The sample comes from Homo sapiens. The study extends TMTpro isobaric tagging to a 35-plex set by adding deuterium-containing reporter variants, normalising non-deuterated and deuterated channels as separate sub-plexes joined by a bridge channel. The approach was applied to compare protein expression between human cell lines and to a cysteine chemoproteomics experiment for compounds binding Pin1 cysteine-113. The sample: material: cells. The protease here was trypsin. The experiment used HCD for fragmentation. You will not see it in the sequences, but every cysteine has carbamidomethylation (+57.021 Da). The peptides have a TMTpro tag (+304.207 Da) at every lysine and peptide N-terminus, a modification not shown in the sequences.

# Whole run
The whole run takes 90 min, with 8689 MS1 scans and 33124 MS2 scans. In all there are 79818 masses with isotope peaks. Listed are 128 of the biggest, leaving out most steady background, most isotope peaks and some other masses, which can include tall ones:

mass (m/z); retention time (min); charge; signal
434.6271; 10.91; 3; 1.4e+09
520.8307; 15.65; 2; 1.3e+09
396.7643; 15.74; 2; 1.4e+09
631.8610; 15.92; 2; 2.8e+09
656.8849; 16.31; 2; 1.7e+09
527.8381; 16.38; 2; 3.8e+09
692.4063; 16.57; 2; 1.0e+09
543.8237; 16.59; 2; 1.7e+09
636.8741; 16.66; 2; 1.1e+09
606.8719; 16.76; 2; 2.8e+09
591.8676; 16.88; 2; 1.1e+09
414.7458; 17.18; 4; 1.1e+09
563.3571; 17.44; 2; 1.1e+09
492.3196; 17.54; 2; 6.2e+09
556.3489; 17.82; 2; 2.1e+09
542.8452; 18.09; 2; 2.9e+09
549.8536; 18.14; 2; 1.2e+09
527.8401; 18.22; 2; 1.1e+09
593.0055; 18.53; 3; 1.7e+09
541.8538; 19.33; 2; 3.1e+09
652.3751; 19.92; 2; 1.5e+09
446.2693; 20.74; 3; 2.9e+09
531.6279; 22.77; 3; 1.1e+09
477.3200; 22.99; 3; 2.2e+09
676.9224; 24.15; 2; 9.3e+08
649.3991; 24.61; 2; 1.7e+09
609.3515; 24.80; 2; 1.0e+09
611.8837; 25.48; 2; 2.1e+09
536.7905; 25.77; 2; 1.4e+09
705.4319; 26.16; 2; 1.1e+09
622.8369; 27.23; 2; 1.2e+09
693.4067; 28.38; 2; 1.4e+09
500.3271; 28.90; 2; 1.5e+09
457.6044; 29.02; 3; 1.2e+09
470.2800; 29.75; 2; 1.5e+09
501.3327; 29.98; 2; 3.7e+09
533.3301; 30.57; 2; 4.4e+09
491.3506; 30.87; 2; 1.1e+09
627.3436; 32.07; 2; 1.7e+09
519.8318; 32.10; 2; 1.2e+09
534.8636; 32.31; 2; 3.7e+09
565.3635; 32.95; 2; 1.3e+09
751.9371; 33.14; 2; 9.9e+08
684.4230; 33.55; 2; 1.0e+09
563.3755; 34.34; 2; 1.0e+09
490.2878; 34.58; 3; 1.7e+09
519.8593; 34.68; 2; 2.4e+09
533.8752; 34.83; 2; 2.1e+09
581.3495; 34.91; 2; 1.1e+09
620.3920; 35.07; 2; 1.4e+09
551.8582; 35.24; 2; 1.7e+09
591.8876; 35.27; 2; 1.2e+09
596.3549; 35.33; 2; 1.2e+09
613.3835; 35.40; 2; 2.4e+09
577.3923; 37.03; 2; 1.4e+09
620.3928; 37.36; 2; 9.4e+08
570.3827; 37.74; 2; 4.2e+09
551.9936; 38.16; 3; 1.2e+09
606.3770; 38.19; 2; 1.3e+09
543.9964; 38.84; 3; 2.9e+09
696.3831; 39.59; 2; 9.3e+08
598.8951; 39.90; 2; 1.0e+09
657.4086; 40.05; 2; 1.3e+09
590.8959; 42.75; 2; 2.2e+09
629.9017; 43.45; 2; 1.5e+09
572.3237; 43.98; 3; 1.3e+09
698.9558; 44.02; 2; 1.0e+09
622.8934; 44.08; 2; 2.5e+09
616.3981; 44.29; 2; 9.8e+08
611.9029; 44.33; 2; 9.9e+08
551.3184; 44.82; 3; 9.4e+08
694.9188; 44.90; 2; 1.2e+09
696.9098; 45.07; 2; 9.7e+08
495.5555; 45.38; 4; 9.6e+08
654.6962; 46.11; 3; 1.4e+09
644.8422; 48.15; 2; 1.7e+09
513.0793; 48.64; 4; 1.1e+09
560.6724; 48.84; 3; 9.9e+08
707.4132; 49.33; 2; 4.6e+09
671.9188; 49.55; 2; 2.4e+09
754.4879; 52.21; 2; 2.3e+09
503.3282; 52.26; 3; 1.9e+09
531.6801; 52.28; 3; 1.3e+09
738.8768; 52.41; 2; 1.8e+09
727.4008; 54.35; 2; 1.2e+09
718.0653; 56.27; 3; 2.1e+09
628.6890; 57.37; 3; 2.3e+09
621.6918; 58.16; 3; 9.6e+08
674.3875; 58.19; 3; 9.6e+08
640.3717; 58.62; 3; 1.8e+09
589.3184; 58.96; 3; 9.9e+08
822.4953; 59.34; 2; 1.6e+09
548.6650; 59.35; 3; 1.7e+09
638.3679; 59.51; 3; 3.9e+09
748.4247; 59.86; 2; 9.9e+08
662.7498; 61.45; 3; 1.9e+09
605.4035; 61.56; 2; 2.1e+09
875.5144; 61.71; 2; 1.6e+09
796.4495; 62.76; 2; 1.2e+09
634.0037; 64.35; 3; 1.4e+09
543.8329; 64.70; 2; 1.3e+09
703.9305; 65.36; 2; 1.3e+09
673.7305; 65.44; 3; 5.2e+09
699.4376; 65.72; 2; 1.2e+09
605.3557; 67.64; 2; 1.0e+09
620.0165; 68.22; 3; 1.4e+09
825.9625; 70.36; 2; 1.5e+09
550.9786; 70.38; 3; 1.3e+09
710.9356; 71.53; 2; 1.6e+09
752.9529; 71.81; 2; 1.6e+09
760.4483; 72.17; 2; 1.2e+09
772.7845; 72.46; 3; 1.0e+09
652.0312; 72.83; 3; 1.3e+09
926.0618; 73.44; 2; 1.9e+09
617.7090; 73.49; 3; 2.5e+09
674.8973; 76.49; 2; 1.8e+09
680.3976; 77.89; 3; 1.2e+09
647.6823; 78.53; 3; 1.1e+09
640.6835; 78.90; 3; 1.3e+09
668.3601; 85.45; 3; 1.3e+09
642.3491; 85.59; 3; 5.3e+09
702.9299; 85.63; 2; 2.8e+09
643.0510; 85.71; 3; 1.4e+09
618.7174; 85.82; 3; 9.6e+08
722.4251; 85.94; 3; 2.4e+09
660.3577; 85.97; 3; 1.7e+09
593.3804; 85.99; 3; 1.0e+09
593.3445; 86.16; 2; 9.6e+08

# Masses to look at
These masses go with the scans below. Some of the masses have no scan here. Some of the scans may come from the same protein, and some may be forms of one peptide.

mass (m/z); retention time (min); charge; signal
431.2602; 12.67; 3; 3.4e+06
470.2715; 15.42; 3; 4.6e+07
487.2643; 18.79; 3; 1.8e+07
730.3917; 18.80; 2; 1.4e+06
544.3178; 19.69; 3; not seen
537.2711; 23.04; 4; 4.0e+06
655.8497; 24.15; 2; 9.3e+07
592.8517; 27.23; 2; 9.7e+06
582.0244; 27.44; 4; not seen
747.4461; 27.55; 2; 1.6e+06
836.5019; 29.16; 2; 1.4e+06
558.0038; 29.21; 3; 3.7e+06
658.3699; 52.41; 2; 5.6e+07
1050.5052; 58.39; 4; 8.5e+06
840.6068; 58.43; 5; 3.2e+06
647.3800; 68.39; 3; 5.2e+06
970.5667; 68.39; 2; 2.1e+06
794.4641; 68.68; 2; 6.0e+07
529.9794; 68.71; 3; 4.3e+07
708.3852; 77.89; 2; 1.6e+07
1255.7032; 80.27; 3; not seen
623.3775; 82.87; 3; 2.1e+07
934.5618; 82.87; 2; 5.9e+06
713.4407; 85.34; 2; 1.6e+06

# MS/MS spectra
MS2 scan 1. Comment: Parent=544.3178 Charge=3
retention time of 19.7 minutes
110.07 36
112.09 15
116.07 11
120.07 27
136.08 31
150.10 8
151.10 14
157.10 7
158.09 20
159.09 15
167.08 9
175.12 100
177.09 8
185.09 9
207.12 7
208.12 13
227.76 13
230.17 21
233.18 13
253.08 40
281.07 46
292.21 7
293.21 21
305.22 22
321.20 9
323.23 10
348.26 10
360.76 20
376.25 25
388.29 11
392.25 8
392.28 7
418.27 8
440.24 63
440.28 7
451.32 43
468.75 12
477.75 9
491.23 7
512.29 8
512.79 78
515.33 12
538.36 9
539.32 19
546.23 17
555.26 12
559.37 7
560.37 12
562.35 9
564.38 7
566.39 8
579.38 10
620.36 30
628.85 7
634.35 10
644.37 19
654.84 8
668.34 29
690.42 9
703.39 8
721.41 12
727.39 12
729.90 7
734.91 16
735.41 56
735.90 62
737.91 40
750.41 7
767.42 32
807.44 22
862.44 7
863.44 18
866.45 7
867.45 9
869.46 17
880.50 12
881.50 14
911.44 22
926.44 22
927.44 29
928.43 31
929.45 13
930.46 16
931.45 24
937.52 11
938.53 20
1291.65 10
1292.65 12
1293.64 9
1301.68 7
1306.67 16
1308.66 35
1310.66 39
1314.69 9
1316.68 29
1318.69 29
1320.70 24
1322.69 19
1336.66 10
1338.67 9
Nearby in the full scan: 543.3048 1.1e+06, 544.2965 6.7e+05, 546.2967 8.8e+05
Peak identities: 175.12 is y1, 360.76 is y3^2, 418.27 is y4^2, 376.25 is b1, 539.32 is b2, 911.44 is b5, 158.09 is y1-17, 348.26 is a1, 112.09 is R-17 immonium, 136.08 is Y immonium, 305.22 is cleaved tag
Interpretation: AYQEDLKR
Confidence: 0.90
Source protein: WW domain-binding protein 4 (WBP4, O75554)

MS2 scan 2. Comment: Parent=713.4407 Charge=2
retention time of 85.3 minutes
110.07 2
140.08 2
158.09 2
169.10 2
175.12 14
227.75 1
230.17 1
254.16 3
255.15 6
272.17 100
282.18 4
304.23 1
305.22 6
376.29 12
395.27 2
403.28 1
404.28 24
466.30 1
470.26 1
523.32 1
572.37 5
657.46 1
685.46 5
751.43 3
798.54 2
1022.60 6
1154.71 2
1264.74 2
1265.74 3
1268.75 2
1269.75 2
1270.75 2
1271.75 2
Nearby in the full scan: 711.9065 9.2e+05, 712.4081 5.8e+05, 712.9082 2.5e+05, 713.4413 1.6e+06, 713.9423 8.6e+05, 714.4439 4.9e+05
Peak identities: 175.12 is y1, 272.17 is y2, 1022.60 is y10, 404.28 is b1, 572.37 is b3, 685.46 is b4, 798.54 is b5, 1154.71 is b9, 158.09 is y1-17, 254.16 is y2-18, 255.15 is y2-17, 376.29 is a1, 657.46 is a4, 169.10 is internal PA, 282.18 is internal PAI, 395.27 is internal PAIL, 466.30 is internal PAILA, 523.32 is internal PAILAG, 305.22 is cleaved tag
Interpretation: VPAILAGLDPR
Confidence: 0.99
Source protein: Centrosomal protein of 120 kDa (CEP120, Q8N960)

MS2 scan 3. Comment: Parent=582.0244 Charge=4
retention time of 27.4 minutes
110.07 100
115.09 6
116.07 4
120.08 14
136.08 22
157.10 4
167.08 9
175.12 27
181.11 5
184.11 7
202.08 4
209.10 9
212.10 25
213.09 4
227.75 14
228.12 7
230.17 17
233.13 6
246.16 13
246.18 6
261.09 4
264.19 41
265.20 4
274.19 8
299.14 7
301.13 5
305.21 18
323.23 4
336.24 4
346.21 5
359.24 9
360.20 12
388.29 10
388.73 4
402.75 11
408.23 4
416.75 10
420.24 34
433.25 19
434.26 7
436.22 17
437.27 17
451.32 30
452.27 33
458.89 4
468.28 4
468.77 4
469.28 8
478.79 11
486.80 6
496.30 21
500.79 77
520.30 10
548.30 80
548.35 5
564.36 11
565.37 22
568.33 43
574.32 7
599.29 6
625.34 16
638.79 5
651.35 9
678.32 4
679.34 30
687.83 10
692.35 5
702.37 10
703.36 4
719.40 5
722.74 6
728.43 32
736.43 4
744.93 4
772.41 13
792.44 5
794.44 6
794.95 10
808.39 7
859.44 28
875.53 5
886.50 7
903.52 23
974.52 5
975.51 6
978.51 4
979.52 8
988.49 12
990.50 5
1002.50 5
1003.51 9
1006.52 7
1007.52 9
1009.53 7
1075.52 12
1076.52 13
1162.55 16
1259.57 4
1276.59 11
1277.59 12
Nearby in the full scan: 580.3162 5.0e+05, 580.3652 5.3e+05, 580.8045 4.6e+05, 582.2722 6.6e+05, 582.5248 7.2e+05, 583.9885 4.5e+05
Peak identities: 175.12 is y1, 246.16 is y2, 359.24 is y3, 496.30 is y4, 625.34 is y5, 772.41 is y6, 859.44 is y7, 988.49 is y8, 1075.52 is y9, 1162.55 is y10, 1276.59 is y11, 638.79 is y11^2, 420.24 is b1, 548.30 is b2, 679.34 is b3, 808.39 is b4, 1259.57 is y11-17, 678.32 is y12-18^2, 520.30 is a2, 651.35 is a3, 299.14 is internal SPN, 110.07 is H immonium, 120.08 is F immonium, 305.21 is cleaved tag, 1076.52 is y9 isotope, 1277.59 is y11 isotope
Interpretation: DQMEGSPNSSESFEHIAR
Confidence: 0.99
Source protein: Protein PRRC2C (PRRC2C, Q9Y520)

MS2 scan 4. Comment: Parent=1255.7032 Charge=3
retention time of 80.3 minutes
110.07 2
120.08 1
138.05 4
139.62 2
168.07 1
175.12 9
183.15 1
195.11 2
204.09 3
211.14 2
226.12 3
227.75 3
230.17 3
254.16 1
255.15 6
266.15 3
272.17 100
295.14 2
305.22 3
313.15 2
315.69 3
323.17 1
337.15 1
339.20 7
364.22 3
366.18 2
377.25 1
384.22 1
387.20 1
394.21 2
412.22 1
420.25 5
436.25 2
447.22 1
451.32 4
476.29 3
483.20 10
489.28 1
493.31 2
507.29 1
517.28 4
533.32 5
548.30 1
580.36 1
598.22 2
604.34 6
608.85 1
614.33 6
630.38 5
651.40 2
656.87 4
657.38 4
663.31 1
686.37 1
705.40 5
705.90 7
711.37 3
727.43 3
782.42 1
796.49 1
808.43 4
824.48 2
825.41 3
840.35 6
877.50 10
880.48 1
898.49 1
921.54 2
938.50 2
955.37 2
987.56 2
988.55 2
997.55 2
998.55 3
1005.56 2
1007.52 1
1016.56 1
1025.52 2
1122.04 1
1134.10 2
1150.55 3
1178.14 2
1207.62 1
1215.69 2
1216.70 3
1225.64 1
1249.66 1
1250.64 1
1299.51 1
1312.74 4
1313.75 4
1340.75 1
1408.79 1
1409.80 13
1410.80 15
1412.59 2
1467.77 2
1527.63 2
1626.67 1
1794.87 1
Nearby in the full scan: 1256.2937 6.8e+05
Peak identities: 451.32 is y1, 580.36 is y2, 651.40 is y3, 877.50 is y5, 1005.56 is y6, 1215.69 is y8, 1312.74 is y9, 656.87 is y9^2, 1409.80 is y10, 705.40 is y10^2, 533.32 is b2, 630.38 is b3, 727.43 is b4, 824.48 is b5, 921.54 is b6, 1340.75 is b10, 796.49 is a5, 305.22 is cleaved tag, 657.38 is y9^2 isotope, 705.90 is y10^2 isotope, 1216.70 is y8 isotope, 1313.75 is y9 isotope, 1410.80 is y10 isotope
Interpretation: DLPPPPPPPQPPAPIQPQSVPPPIQPEAEK isolated at M+1
Confidence: 0.95
Source protein: Protein PRRC2C (PRRC2C, Q9Y520)

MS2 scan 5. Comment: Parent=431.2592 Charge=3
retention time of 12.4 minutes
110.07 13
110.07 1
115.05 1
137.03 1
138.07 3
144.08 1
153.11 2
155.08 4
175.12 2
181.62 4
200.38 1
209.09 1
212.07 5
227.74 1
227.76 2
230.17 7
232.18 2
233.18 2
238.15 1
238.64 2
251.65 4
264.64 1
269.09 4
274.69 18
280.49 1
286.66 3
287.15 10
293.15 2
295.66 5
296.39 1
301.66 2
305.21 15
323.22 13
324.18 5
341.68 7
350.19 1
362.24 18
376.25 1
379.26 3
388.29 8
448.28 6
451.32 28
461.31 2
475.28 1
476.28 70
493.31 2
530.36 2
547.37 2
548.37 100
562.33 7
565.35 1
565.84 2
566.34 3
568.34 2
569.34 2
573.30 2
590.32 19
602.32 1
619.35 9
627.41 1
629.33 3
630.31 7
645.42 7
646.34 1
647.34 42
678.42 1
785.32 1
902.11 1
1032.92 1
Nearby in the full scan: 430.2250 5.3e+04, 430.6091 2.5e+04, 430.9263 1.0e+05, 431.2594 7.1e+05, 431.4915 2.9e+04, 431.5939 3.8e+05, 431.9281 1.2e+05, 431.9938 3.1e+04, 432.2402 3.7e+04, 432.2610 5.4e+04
Peak identities: 451.32 is y1, 548.37 is y2, 274.69 is y2^2, 645.42 is y3, 323.22 is y3^2, 362.24 is b1, 476.28 is b2, 590.32 is b3, 647.34 is b4, 530.36 is y2-18, 627.41 is y3-18, 573.30 is b3-17, 629.33 is b4-18, 630.31 is b4-17, 448.28 is a2, 562.33 is a3, 619.35 is a4, 155.08 is internal GP, 305.21 is cleaved tag
Interpretation: GNNGPPK
Confidence: 0.99
Source protein: Protein PRRC2C (PRRC2C, Q9Y520)

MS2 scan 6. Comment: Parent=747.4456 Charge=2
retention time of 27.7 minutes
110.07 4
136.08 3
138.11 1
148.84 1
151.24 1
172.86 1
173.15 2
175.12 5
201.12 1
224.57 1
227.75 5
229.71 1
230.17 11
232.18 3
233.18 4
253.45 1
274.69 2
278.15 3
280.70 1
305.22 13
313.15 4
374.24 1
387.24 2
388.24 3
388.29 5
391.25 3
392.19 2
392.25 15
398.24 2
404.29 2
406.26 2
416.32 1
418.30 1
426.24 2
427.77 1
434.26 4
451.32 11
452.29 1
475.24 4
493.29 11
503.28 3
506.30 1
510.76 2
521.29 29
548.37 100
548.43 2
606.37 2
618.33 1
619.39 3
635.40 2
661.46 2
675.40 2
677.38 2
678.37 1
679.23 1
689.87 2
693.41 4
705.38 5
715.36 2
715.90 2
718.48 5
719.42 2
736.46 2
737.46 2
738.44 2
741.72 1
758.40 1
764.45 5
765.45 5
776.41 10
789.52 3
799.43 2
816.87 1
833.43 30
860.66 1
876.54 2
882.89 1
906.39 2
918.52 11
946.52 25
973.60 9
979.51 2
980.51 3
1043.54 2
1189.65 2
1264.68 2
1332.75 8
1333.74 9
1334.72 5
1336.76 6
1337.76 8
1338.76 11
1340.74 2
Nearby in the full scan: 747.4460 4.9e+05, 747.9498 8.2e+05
Peak identities: 451.32 is y1, 548.37 is y2, 661.46 is y3, 718.48 is y4, 789.52 is y5, 876.54 is y6, 973.60 is y7, 392.25 is b1, 521.29 is b2, 705.38 is b4, 776.41 is b5, 833.43 is b6, 946.52 is b7, 503.28 is b2-18, 758.40 is b5-18, 493.29 is a2, 677.38 is a4, 918.52 is a7, 738.44 is prec-18^2, 313.15 is internal PSAG, 426.24 is internal PSAGI, 305.22 is cleaved tag
Interpretation: SEPSAGIPK
Confidence: 0.99
Source protein: Protein PRRC2C (PRRC2C, Q9Y520)

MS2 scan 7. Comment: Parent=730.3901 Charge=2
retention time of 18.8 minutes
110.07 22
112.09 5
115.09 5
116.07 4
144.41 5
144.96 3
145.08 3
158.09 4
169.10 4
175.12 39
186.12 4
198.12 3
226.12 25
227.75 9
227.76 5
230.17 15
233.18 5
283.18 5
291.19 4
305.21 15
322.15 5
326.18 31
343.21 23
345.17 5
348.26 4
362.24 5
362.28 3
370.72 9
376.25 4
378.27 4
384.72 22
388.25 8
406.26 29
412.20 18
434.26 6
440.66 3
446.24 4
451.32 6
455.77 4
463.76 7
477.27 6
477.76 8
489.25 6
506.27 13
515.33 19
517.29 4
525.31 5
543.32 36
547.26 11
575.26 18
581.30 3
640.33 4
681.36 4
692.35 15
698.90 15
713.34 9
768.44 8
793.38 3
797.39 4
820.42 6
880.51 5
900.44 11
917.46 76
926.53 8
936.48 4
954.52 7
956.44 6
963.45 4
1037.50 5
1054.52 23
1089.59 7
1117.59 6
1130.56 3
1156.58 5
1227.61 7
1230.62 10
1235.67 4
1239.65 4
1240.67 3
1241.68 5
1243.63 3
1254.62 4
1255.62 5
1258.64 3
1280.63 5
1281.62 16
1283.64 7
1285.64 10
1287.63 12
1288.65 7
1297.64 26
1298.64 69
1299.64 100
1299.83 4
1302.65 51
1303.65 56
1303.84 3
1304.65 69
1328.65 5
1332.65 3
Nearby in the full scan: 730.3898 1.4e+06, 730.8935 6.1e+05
Peak identities: 175.12 is y1, 343.21 is y3, 506.27 is y4, 692.35 is y5, 820.42 is y6, 917.46 is y7, 1054.52 is y8, 406.26 is b1, 543.32 is b2, 768.44 is b4, 384.72 is b4^2, 954.52 is b5, 477.76 is b5^2, 1117.59 is b6, 158.09 is y1-17, 326.18 is y3-17, 489.25 is y4-17, 900.44 is y7-17, 1037.50 is y8-17, 525.31 is b2-18, 378.27 is a1, 515.33 is a2, 1089.59 is a6, 412.20 is internal PQW, 575.26 is internal PQWY, 110.07 is H immonium, 112.09 is R-17 immonium, 305.21 is cleaved tag
Interpretation: THPQWYPAR
Confidence: 0.99
Source protein: Very-long-chain enoyl-CoA reductase (TECR, Q9NZ01)

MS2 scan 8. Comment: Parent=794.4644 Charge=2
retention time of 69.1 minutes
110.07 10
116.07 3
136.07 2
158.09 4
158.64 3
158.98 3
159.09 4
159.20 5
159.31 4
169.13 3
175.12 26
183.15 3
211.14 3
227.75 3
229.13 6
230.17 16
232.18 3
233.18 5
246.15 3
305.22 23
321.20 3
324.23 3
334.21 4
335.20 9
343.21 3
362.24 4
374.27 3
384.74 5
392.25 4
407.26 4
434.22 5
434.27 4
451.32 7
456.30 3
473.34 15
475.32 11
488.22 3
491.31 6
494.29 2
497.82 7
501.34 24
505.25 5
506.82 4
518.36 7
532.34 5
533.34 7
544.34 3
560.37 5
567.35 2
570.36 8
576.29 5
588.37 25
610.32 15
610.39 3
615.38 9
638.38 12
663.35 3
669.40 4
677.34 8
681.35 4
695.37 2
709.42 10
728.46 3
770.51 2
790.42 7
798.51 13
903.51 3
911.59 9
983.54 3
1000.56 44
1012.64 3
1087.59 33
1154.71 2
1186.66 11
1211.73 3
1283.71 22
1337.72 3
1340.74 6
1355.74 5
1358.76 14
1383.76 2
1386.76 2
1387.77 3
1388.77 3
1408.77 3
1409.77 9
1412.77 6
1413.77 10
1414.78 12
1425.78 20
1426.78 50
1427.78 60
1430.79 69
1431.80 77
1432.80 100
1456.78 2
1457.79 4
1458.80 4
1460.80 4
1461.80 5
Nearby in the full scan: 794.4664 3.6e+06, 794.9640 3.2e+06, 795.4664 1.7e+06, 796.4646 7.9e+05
Peak identities: 175.12 is y1, 246.15 is y2, 434.22 is y4, 505.25 is y5, 576.29 is y6, 677.34 is y7, 790.42 is y8, 903.51 is y9, 1000.56 is y10, 1087.59 is y11, 1186.66 is y12, 501.34 is b2, 588.37 is b3, 798.51 is b5, 911.59 is b6, 1012.64 is b7, 1154.71 is b9, 1211.73 is b10, 158.09 is y1-17, 229.13 is y2-17, 488.22 is y5-17, 983.54 is y10-17, 570.36 is b3-18, 374.27 is a1, 473.34 is a2, 560.37 is a3, 770.51 is a5, 324.23 is internal PLL, 567.35 is internal PLLTAA, 305.22 is cleaved tag
Interpretation: PVSPLLTAAGMAR
Confidence: 0.99
Source protein: Creatine kinase U-type, mitochondrial (CKMT1A, P12532)

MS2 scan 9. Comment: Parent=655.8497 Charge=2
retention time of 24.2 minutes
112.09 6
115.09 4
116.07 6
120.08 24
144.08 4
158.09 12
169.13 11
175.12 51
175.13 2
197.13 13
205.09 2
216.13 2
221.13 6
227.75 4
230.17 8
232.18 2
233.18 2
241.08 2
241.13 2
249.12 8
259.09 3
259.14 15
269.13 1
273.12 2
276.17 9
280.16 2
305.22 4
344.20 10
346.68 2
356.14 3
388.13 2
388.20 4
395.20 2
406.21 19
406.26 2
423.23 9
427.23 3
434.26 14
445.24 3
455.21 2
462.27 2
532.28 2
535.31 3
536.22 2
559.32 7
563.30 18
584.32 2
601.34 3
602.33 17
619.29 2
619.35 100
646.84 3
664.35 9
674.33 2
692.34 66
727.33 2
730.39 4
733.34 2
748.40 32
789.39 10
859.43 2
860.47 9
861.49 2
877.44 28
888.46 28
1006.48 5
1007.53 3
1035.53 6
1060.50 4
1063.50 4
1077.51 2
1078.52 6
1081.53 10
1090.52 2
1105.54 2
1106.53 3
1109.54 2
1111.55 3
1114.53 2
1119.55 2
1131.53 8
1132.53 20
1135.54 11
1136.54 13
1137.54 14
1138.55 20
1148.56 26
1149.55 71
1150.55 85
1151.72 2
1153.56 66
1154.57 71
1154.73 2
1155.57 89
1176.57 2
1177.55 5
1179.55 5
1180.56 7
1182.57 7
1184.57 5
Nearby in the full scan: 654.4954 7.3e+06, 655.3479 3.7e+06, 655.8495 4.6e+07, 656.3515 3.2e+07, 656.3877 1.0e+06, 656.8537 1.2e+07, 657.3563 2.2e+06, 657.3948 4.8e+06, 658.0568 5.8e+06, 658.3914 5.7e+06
Peak identities: 175.12 is y1, 276.17 is y2, 423.23 is y3, 619.35 is y5, 748.40 is y6, 877.44 is y7, 434.26 is b1, 563.30 is b2, 692.34 is b3, 789.39 is b4, 888.46 is b5, 1035.53 is b6, 158.09 is y1-17, 259.14 is y2-17, 406.21 is y3-17, 601.34 is y5-18, 602.33 is y5-17, 730.39 is y6-18, 859.43 is y7-18, 674.33 is b3-18, 406.26 is a1, 535.31 is a2, 664.35 is a3, 860.47 is a5, 646.84 is prec-18^2, 344.20 is internal PVF, 356.14 is internal EEP, 445.24 is internal PVFT, 455.21 is internal EEPV, 112.09 is R-17 immonium, 120.08 is F immonium, 305.22 is cleaved tag
Interpretation: EEEPVFTR
Confidence: 0.99
Source protein: Protein PRRC2C (PRRC2C, Q9Y520)

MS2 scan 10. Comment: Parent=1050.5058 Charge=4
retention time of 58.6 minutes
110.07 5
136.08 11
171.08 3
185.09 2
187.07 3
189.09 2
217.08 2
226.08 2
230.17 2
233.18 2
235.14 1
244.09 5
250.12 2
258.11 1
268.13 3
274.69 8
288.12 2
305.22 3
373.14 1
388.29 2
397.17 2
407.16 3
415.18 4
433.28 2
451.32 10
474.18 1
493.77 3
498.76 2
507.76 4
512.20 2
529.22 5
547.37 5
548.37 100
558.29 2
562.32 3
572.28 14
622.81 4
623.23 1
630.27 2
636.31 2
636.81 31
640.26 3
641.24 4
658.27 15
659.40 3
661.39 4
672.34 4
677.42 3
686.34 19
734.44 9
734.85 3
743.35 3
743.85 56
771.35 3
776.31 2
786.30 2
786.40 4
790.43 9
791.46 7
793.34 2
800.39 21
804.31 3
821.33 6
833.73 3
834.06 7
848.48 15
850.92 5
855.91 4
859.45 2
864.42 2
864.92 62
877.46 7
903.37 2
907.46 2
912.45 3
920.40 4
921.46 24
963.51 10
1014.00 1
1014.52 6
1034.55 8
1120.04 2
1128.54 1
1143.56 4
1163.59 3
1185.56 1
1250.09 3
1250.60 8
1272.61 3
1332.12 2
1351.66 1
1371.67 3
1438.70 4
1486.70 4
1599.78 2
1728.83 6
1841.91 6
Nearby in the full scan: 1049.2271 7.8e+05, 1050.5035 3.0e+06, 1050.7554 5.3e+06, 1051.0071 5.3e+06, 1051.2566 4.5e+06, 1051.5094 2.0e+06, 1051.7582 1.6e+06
Peak identities: 451.32 is y1, 548.37 is y2, 274.69 is y2^2, 677.42 is y3, 734.44 is y4, 791.46 is y5, 848.48 is y6, 963.51 is y7, 1034.55 is y8, 1163.59 is y9, 1351.66 is y11, 1438.70 is y12, 850.92 is y14^2, 433.28 is b1, 562.32 is b2, 661.39 is b3, 790.43 is b4, 877.46 is b5, 1014.52 is b6, 507.76 is b6^2, 1143.56 is b7, 572.28 is b7^2, 1272.61 is b8, 636.81 is b8^2, 1371.67 is b9, 686.34 is b9^2, 1486.70 is b10, 743.85 is b10^2, 1599.78 is b11, 800.39 is b11^2, 1728.83 is b12, 864.92 is b12^2, 1841.91 is b13, 921.46 is b13^2, 1128.54 is b17^2, 1185.56 is b18^2, 1250.09 is b19^2, 659.40 is y3-18, 859.45 is b5-18, 498.76 is b6-18^2, 734.85 is b10-18^2, 855.91 is b12-18^2, 912.45 is b13-18^2, 1120.04 is b17-17^2, 171.08 is internal ST-18, 185.09 is internal PS, 187.07 is internal AD, 189.09 is internal ST, 217.08 is internal ES, 226.08 is internal EN-18, 244.09 is internal EN, 288.12 is internal SEA, 373.14 is internal ENE, 407.16 is internal NEY, 415.18 is internal PSTE, 474.18 is internal TENE, 529.22 is internal PSTEN, 658.27 is internal PSTENE, 110.07 is H immonium, 136.08 is Y immonium, 305.22 is cleaved tag, 1250.60 is b19^2 isotope
Interpretation: QEVESHEEVDLELPSTENEYVSTSEADGGGEPK
Confidence: 0.99
Source protein: WW domain-binding protein 4 (WBP4, O75554)

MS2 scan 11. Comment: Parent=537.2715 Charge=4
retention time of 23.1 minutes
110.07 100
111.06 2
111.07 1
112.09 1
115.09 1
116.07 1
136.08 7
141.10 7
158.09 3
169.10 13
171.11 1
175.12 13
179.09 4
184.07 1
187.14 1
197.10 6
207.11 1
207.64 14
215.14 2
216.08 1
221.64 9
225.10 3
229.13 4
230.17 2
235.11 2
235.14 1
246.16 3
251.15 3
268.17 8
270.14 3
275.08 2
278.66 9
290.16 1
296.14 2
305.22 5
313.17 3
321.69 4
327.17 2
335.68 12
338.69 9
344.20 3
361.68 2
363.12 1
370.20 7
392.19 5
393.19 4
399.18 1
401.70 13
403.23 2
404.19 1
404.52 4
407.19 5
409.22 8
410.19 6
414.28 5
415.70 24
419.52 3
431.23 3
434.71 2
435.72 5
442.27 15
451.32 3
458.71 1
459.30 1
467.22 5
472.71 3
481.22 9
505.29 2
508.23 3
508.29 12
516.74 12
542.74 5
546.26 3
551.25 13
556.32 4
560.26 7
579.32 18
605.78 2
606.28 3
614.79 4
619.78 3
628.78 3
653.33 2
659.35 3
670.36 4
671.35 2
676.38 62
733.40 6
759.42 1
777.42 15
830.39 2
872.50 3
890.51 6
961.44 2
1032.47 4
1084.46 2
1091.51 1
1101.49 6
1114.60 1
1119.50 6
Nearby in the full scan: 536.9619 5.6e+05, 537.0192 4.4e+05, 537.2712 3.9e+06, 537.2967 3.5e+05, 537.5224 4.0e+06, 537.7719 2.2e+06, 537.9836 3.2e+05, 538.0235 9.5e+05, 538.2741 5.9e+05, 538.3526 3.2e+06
Peak identities: 175.12 is y1, 246.16 is y2, 409.22 is y3, 508.29 is y4, 579.32 is y5, 676.38 is y6, 338.69 is y6^2, 777.42 is y7, 890.51 is y8, 1114.60 is y10, 442.27 is b1, 221.64 is b1^2, 556.32 is b2, 278.66 is b2^2, 670.36 is b3, 335.68 is b3^2, 830.39 is b4, 415.70 is b4^2, 961.44 is b5, 481.22 is b5^2, 1032.47 is b6, 516.74 is b6^2, 1119.50 is b7, 560.26 is b7^2, 628.78 is b8^2, 419.52 is b8^3, 158.09 is y1-17, 229.13 is y2-17, 392.19 is y3-17, 659.35 is y6-17, 759.42 is y7-18, 872.50 is y8-18, 505.29 is y9-18^2, 270.14 is b2-17^2, 653.33 is b3-17, 327.17 is b3-17^2, 407.19 is b4-17^2, 472.71 is b5-17^2, 508.23 is b6-17^2, 1101.49 is b7-18, 551.25 is b7-18^2, 619.78 is b8-18^2, 414.28 is a1, 1091.51 is a7, 141.10 is internal PA-28, 169.10 is internal PA, 171.11 is internal AV, 187.14 is internal LT-28, 197.10 is internal SH-28, 207.11 is internal YA-28, 215.14 is internal LT, 225.10 is internal SH, 235.11 is internal YA, 251.15 is internal HL, 268.17 is internal PAV, 275.08 is internal NC, 296.14 is internal ASH, 363.12 is internal CMA, 431.23 is internal PAVY, 110.07 is H immonium, 112.09 is R-17 immonium, 136.08 is Y immonium, 305.22 is cleaved tag
Interpretation: HNNCMASHLTPAVYAR
Confidence: 0.99
Source protein: Creatine kinase U-type, mitochondrial (CKMT1A, P12532)

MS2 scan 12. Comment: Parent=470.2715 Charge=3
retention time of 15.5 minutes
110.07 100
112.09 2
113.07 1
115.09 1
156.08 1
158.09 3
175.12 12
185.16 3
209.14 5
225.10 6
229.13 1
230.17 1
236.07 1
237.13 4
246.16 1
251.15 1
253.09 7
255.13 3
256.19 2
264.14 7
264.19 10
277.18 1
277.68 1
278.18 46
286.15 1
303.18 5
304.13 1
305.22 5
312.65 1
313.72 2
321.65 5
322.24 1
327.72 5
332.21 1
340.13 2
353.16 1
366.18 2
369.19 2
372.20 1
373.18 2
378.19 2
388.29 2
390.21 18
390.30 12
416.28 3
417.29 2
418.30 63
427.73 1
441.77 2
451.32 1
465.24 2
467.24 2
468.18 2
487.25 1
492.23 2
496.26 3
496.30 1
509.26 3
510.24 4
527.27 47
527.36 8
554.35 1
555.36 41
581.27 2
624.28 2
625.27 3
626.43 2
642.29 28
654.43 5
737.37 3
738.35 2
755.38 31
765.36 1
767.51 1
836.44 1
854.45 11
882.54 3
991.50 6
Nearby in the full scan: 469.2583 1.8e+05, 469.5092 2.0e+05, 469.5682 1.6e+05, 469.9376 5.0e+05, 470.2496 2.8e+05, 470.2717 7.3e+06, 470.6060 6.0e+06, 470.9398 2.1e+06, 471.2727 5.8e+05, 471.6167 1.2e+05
Peak identities: 175.12 is y1, 246.16 is y2, 303.18 is y3, 390.21 is y4, 527.27 is y5, 264.14 is y5^2, 642.29 is y6, 321.65 is y6^2, 755.38 is y7, 378.19 is y7^2, 854.45 is y8, 427.73 is y8^2, 991.50 is y9, 496.26 is y9^2, 418.30 is b1, 555.36 is b2, 278.18 is b2^2, 654.43 is b3, 327.72 is b3^2, 767.51 is b4, 882.54 is b5, 441.77 is b5^2, 158.09 is y1-17, 229.13 is y2-17, 286.15 is y3-17, 372.20 is y4-18, 373.18 is y4-17, 509.26 is y5-18, 510.24 is y5-17, 255.13 is y5-18^2, 624.28 is y6-18, 625.27 is y6-17, 312.65 is y6-18^2, 737.37 is y7-18, 738.35 is y7-17, 369.19 is y7-18^2, 836.44 is y8-18, 487.25 is y9-18^2, 390.30 is a1, 527.36 is a2, 626.43 is a3, 209.14 is internal HV-28, 225.10 is internal HS, 237.13 is internal HV, 253.09 is internal DH, 340.13 is internal DHS, 353.16 is internal HSGA, 366.18 is internal IDH, 465.24 is internal HVID, 110.07 is H immonium, 112.09 is R-17 immonium, 305.22 is cleaved tag
Interpretation: IHVIDHSGAR
Confidence: 0.99
Source protein: Tubulin-folding cofactor B (TBCB, Q99426)

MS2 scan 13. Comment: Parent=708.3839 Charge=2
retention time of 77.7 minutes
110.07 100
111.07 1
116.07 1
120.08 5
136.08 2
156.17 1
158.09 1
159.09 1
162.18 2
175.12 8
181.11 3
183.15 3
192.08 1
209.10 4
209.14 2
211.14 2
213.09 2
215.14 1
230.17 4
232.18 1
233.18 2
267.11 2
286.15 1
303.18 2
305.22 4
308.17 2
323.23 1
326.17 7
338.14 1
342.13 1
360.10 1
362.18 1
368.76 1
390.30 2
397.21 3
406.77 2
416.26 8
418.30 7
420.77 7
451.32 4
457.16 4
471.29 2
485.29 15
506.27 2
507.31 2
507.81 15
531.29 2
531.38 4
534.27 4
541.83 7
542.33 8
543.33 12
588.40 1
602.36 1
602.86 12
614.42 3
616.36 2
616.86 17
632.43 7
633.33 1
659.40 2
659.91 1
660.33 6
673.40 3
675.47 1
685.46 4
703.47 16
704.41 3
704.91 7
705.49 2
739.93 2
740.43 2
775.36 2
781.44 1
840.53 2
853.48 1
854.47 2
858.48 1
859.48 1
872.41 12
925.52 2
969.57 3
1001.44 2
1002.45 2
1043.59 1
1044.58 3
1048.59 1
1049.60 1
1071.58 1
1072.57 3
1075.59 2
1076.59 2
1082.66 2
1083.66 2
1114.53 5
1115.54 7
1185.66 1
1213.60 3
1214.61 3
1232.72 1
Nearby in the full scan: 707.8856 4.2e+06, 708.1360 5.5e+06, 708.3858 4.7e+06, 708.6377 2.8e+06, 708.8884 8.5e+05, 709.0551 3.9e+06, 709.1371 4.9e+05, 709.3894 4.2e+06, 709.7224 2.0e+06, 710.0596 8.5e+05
Peak identities: nothing assigned
Interpretation: no peptide assigned
Several fragments fit a peptide of similar m/z: LLTAHELPLDAHVLEPDEDLQR, 4+, precursor 707.88. Ions: 175.12 is y1, 303.18 is y2, 416.26 is y3, 531.29 is y4, 531.38 is b2, 632.43 is b3, 660.33 is y5, 703.47 is b4, 775.36 is y6, 872.41 is y7, 969.57 is b6, 1082.66 is b7, 1114.53 is y9, 1213.60 is y10

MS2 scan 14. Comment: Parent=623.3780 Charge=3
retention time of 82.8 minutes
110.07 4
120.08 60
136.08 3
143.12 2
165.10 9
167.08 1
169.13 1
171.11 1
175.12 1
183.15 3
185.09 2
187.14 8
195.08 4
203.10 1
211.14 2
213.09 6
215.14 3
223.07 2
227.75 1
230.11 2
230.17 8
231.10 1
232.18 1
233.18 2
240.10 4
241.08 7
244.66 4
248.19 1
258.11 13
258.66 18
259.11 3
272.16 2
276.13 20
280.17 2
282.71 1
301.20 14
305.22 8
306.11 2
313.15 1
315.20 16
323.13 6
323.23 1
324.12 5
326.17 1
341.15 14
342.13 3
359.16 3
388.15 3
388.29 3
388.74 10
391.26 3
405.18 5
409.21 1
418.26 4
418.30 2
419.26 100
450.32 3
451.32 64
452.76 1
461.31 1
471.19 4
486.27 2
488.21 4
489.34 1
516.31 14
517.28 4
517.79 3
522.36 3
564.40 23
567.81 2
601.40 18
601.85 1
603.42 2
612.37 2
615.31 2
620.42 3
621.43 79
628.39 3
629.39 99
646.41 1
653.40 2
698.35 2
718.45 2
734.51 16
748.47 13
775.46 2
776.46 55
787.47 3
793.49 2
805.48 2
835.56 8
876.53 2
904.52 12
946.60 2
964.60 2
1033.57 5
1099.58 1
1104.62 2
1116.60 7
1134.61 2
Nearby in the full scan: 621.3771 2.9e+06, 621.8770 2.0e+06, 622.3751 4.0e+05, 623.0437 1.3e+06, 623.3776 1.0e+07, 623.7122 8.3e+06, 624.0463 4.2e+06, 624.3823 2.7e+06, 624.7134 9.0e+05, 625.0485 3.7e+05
Peak identities: 451.32 is y1, 564.40 is y2, 282.71 is y2^2, 621.43 is y3, 734.51 is y4, 835.56 is y5, 964.60 is y6, 419.26 is b1, 516.31 is b2, 629.39 is b3, 776.46 is b4, 904.52 is b5, 1033.57 is b6, 1134.61 is b7, 603.42 is y3-18, 612.37 is b3-17, 1116.60 is b7-18, 391.26 is a1, 601.40 is a3, 748.47 is a4, 876.53 is a5, 143.12 is internal LG-28, 171.11 is internal LG, 183.15 is internal PL-28, 187.14 is internal TL-28, 203.10 is internal ET-28, 211.14 is internal PL, 213.09 is internal ET-18, 215.14 is internal TL, 230.11 is internal QE-28, 231.10 is internal ET, 240.10 is internal QE-18, 258.11 is internal QE, 272.16 is internal TLG, 276.13 is internal FQ, 341.15 is internal QET-18, 359.16 is internal QET, 405.18 is internal FQE, 486.27 is internal PLFQ, 615.31 is internal PLFQE, 120.08 is F immonium, 305.22 is cleaved tag
Interpretation: NPLFQETLGLK
Confidence: 0.99
Source protein: Mitochondrial ribosome-associated GTPase 1 (MTG1, Q9BT17)

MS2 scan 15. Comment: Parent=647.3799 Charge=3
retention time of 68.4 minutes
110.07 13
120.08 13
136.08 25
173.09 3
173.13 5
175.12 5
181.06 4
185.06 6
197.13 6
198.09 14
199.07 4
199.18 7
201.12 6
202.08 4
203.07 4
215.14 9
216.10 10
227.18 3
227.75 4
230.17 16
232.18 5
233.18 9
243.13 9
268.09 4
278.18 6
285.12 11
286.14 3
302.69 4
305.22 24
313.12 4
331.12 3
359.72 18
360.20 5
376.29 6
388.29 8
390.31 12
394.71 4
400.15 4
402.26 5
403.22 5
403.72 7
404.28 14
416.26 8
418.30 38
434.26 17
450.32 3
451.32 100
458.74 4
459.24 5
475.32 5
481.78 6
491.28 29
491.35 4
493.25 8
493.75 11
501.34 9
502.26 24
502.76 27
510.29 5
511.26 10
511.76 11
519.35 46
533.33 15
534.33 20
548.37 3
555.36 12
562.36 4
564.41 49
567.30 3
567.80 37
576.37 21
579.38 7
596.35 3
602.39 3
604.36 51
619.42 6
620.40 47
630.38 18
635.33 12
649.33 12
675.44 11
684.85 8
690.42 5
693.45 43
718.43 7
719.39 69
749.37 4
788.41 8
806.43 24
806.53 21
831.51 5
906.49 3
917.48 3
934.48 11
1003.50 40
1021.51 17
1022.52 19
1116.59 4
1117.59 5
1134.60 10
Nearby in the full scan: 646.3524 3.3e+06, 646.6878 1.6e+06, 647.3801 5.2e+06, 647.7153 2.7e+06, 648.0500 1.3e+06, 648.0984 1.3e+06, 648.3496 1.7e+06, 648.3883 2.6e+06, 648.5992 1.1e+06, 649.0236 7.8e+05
Peak identities: 451.32 is y1, 564.41 is y2, 693.45 is y3, 806.53 is y4, 434.26 is b1, 491.28 is b2, 604.36 is b3, 719.39 is b4, 806.43 is b5, 934.48 is b6, 1021.51 is b7, 1134.60 is b8, 675.44 is y3-18, 788.41 is b5-18, 1003.50 is b7-18, 1116.59 is b8-18, 576.37 is a3, 906.49 is a6, 286.14 is internal GID, 313.12 is internal DSQ-18, 331.12 is internal DSQ, 305.22 is cleaved tag, 1022.52 is b7 isotope, 1117.59 is b8-18 isotope
Interpretation: EGIDSQSLIELK
Confidence: 0.99
Source protein: Centrosomal protein of 120 kDa (CEP120, Q8N960)

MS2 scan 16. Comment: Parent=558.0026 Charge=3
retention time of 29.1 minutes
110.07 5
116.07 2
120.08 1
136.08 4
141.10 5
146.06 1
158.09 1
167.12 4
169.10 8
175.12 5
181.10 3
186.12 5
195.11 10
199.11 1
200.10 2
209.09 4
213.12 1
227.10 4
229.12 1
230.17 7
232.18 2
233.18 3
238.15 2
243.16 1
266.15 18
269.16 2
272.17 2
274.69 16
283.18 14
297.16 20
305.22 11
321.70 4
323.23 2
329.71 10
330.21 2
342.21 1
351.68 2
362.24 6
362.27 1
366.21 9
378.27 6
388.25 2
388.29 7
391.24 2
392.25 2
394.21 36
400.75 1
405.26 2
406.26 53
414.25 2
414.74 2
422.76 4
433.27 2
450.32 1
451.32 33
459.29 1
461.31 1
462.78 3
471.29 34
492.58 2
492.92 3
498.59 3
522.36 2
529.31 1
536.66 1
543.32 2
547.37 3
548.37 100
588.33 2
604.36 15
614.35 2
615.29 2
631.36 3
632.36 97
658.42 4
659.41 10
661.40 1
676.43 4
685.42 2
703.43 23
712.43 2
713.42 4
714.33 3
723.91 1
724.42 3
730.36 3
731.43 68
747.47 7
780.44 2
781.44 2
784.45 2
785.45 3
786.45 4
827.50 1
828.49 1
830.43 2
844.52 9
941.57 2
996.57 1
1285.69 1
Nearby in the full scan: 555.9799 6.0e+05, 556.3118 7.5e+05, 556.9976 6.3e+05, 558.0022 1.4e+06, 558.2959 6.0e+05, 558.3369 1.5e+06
Peak identities: 451.32 is y1, 548.37 is y2, 274.69 is y2^2, 676.43 is y3, 747.47 is y4, 844.52 is y5, 422.76 is y5^2, 941.57 is y6, 471.29 is y6^2, 406.26 is b1, 632.36 is b3, 731.43 is b4, 828.49 is b5, 996.57 is b7, 658.42 is y3-18, 659.41 is y3-17, 330.21 is y3-17^2, 827.50 is y5-17, 414.25 is y5-17^2, 462.78 is y6-17^2, 614.35 is b3-18, 713.42 is b4-18, 378.27 is a1, 604.36 is a3, 703.43 is a4, 141.10 is internal PA-28, 167.12 is internal PP-28, 169.10 is internal PA, 195.11 is internal PP, 199.11 is internal PE-28, 200.10 is internal AQ, 209.09 is internal PE-18, 227.10 is internal PE, 229.12 is internal EV, 266.15 is internal PPA, 297.16 is internal PAQ, 394.21 is internal PPAQ, 305.22 is cleaved tag
Interpretation: TPEVPPAQPK
Confidence: 0.99
Source protein: Protein PRRC2C (PRRC2C, Q9Y520)

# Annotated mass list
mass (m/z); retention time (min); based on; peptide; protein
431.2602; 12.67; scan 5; GNNGPPK; PRRC2C
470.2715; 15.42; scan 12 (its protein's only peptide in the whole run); IHVIDHSGAR; TBCB (rests on one peptide)
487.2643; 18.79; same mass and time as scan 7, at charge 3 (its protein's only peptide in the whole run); THPQWYPAR; TECR (rests on one peptide)
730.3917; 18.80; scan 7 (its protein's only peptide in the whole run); THPQWYPAR; TECR (rests on one peptide)
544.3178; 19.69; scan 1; AYQEDLKR; WBP4
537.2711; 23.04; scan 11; HNNCMASHLTPAVYAR; CKMT1A
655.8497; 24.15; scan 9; EEEPVFTR; PRRC2C
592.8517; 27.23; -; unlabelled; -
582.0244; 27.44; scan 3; DQMEGSPNSSESFEHIAR; PRRC2C
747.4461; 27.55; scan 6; SEPSAGIPK; PRRC2C
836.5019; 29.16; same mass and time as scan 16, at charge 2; TPEVPPAQPK; PRRC2C
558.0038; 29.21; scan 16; TPEVPPAQPK; PRRC2C
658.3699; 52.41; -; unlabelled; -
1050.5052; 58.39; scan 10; QEVESHEEVDLELPSTENEYVSTSEADGGGEPK; WBP4
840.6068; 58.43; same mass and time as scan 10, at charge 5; QEVESHEEVDLELPSTENEYVSTSEADGGGEPK; WBP4
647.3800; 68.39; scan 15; EGIDSQSLIELK; CEP120
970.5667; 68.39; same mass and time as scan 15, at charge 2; EGIDSQSLIELK; CEP120
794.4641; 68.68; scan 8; PVSPLLTAAGMAR; CKMT1A
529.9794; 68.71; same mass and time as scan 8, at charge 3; PVSPLLTAAGMAR; CKMT1A
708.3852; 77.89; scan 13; unlabelled; -
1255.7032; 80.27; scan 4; DLPPPPPPPQPPAPIQPQSVPPPIQPEAEK isolated at M+1; PRRC2C
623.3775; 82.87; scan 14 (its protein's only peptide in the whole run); NPLFQETLGLK; MTG1 (rests on one peptide)
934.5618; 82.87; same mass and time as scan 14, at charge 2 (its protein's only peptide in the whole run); NPLFQETLGLK; MTG1 (rests on one peptide)
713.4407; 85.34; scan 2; VPAILAGLDPR; CEP120

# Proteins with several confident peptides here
- Scans 1 and 10: 2 peptides of WW domain-binding protein 4 (WBP4, O75554). These scans cover residues 75-82 and 302-334 of its 376 residues.
- Scans 2 and 15: 2 peptides of Centrosomal protein of 120 kDa (CEP120, Q8N960). These scans cover residues 155-165 and 341-352 of its 986 residues.
- Scans 3, 4, 5, 6, 9 and 16: 6 peptides of Protein PRRC2C (PRRC2C, Q9Y520). These scans cover residues 96-105, 623-630, 774-791, 940-948, 1057-1086 and 1556-1562 of its 2896 residues.
- Scans 8 and 11: 2 peptides of Creatine kinase U-type, mitochondrial (CKMT1A, P12532). These scans cover residues 59-74 and 230-242 of its 417 residues.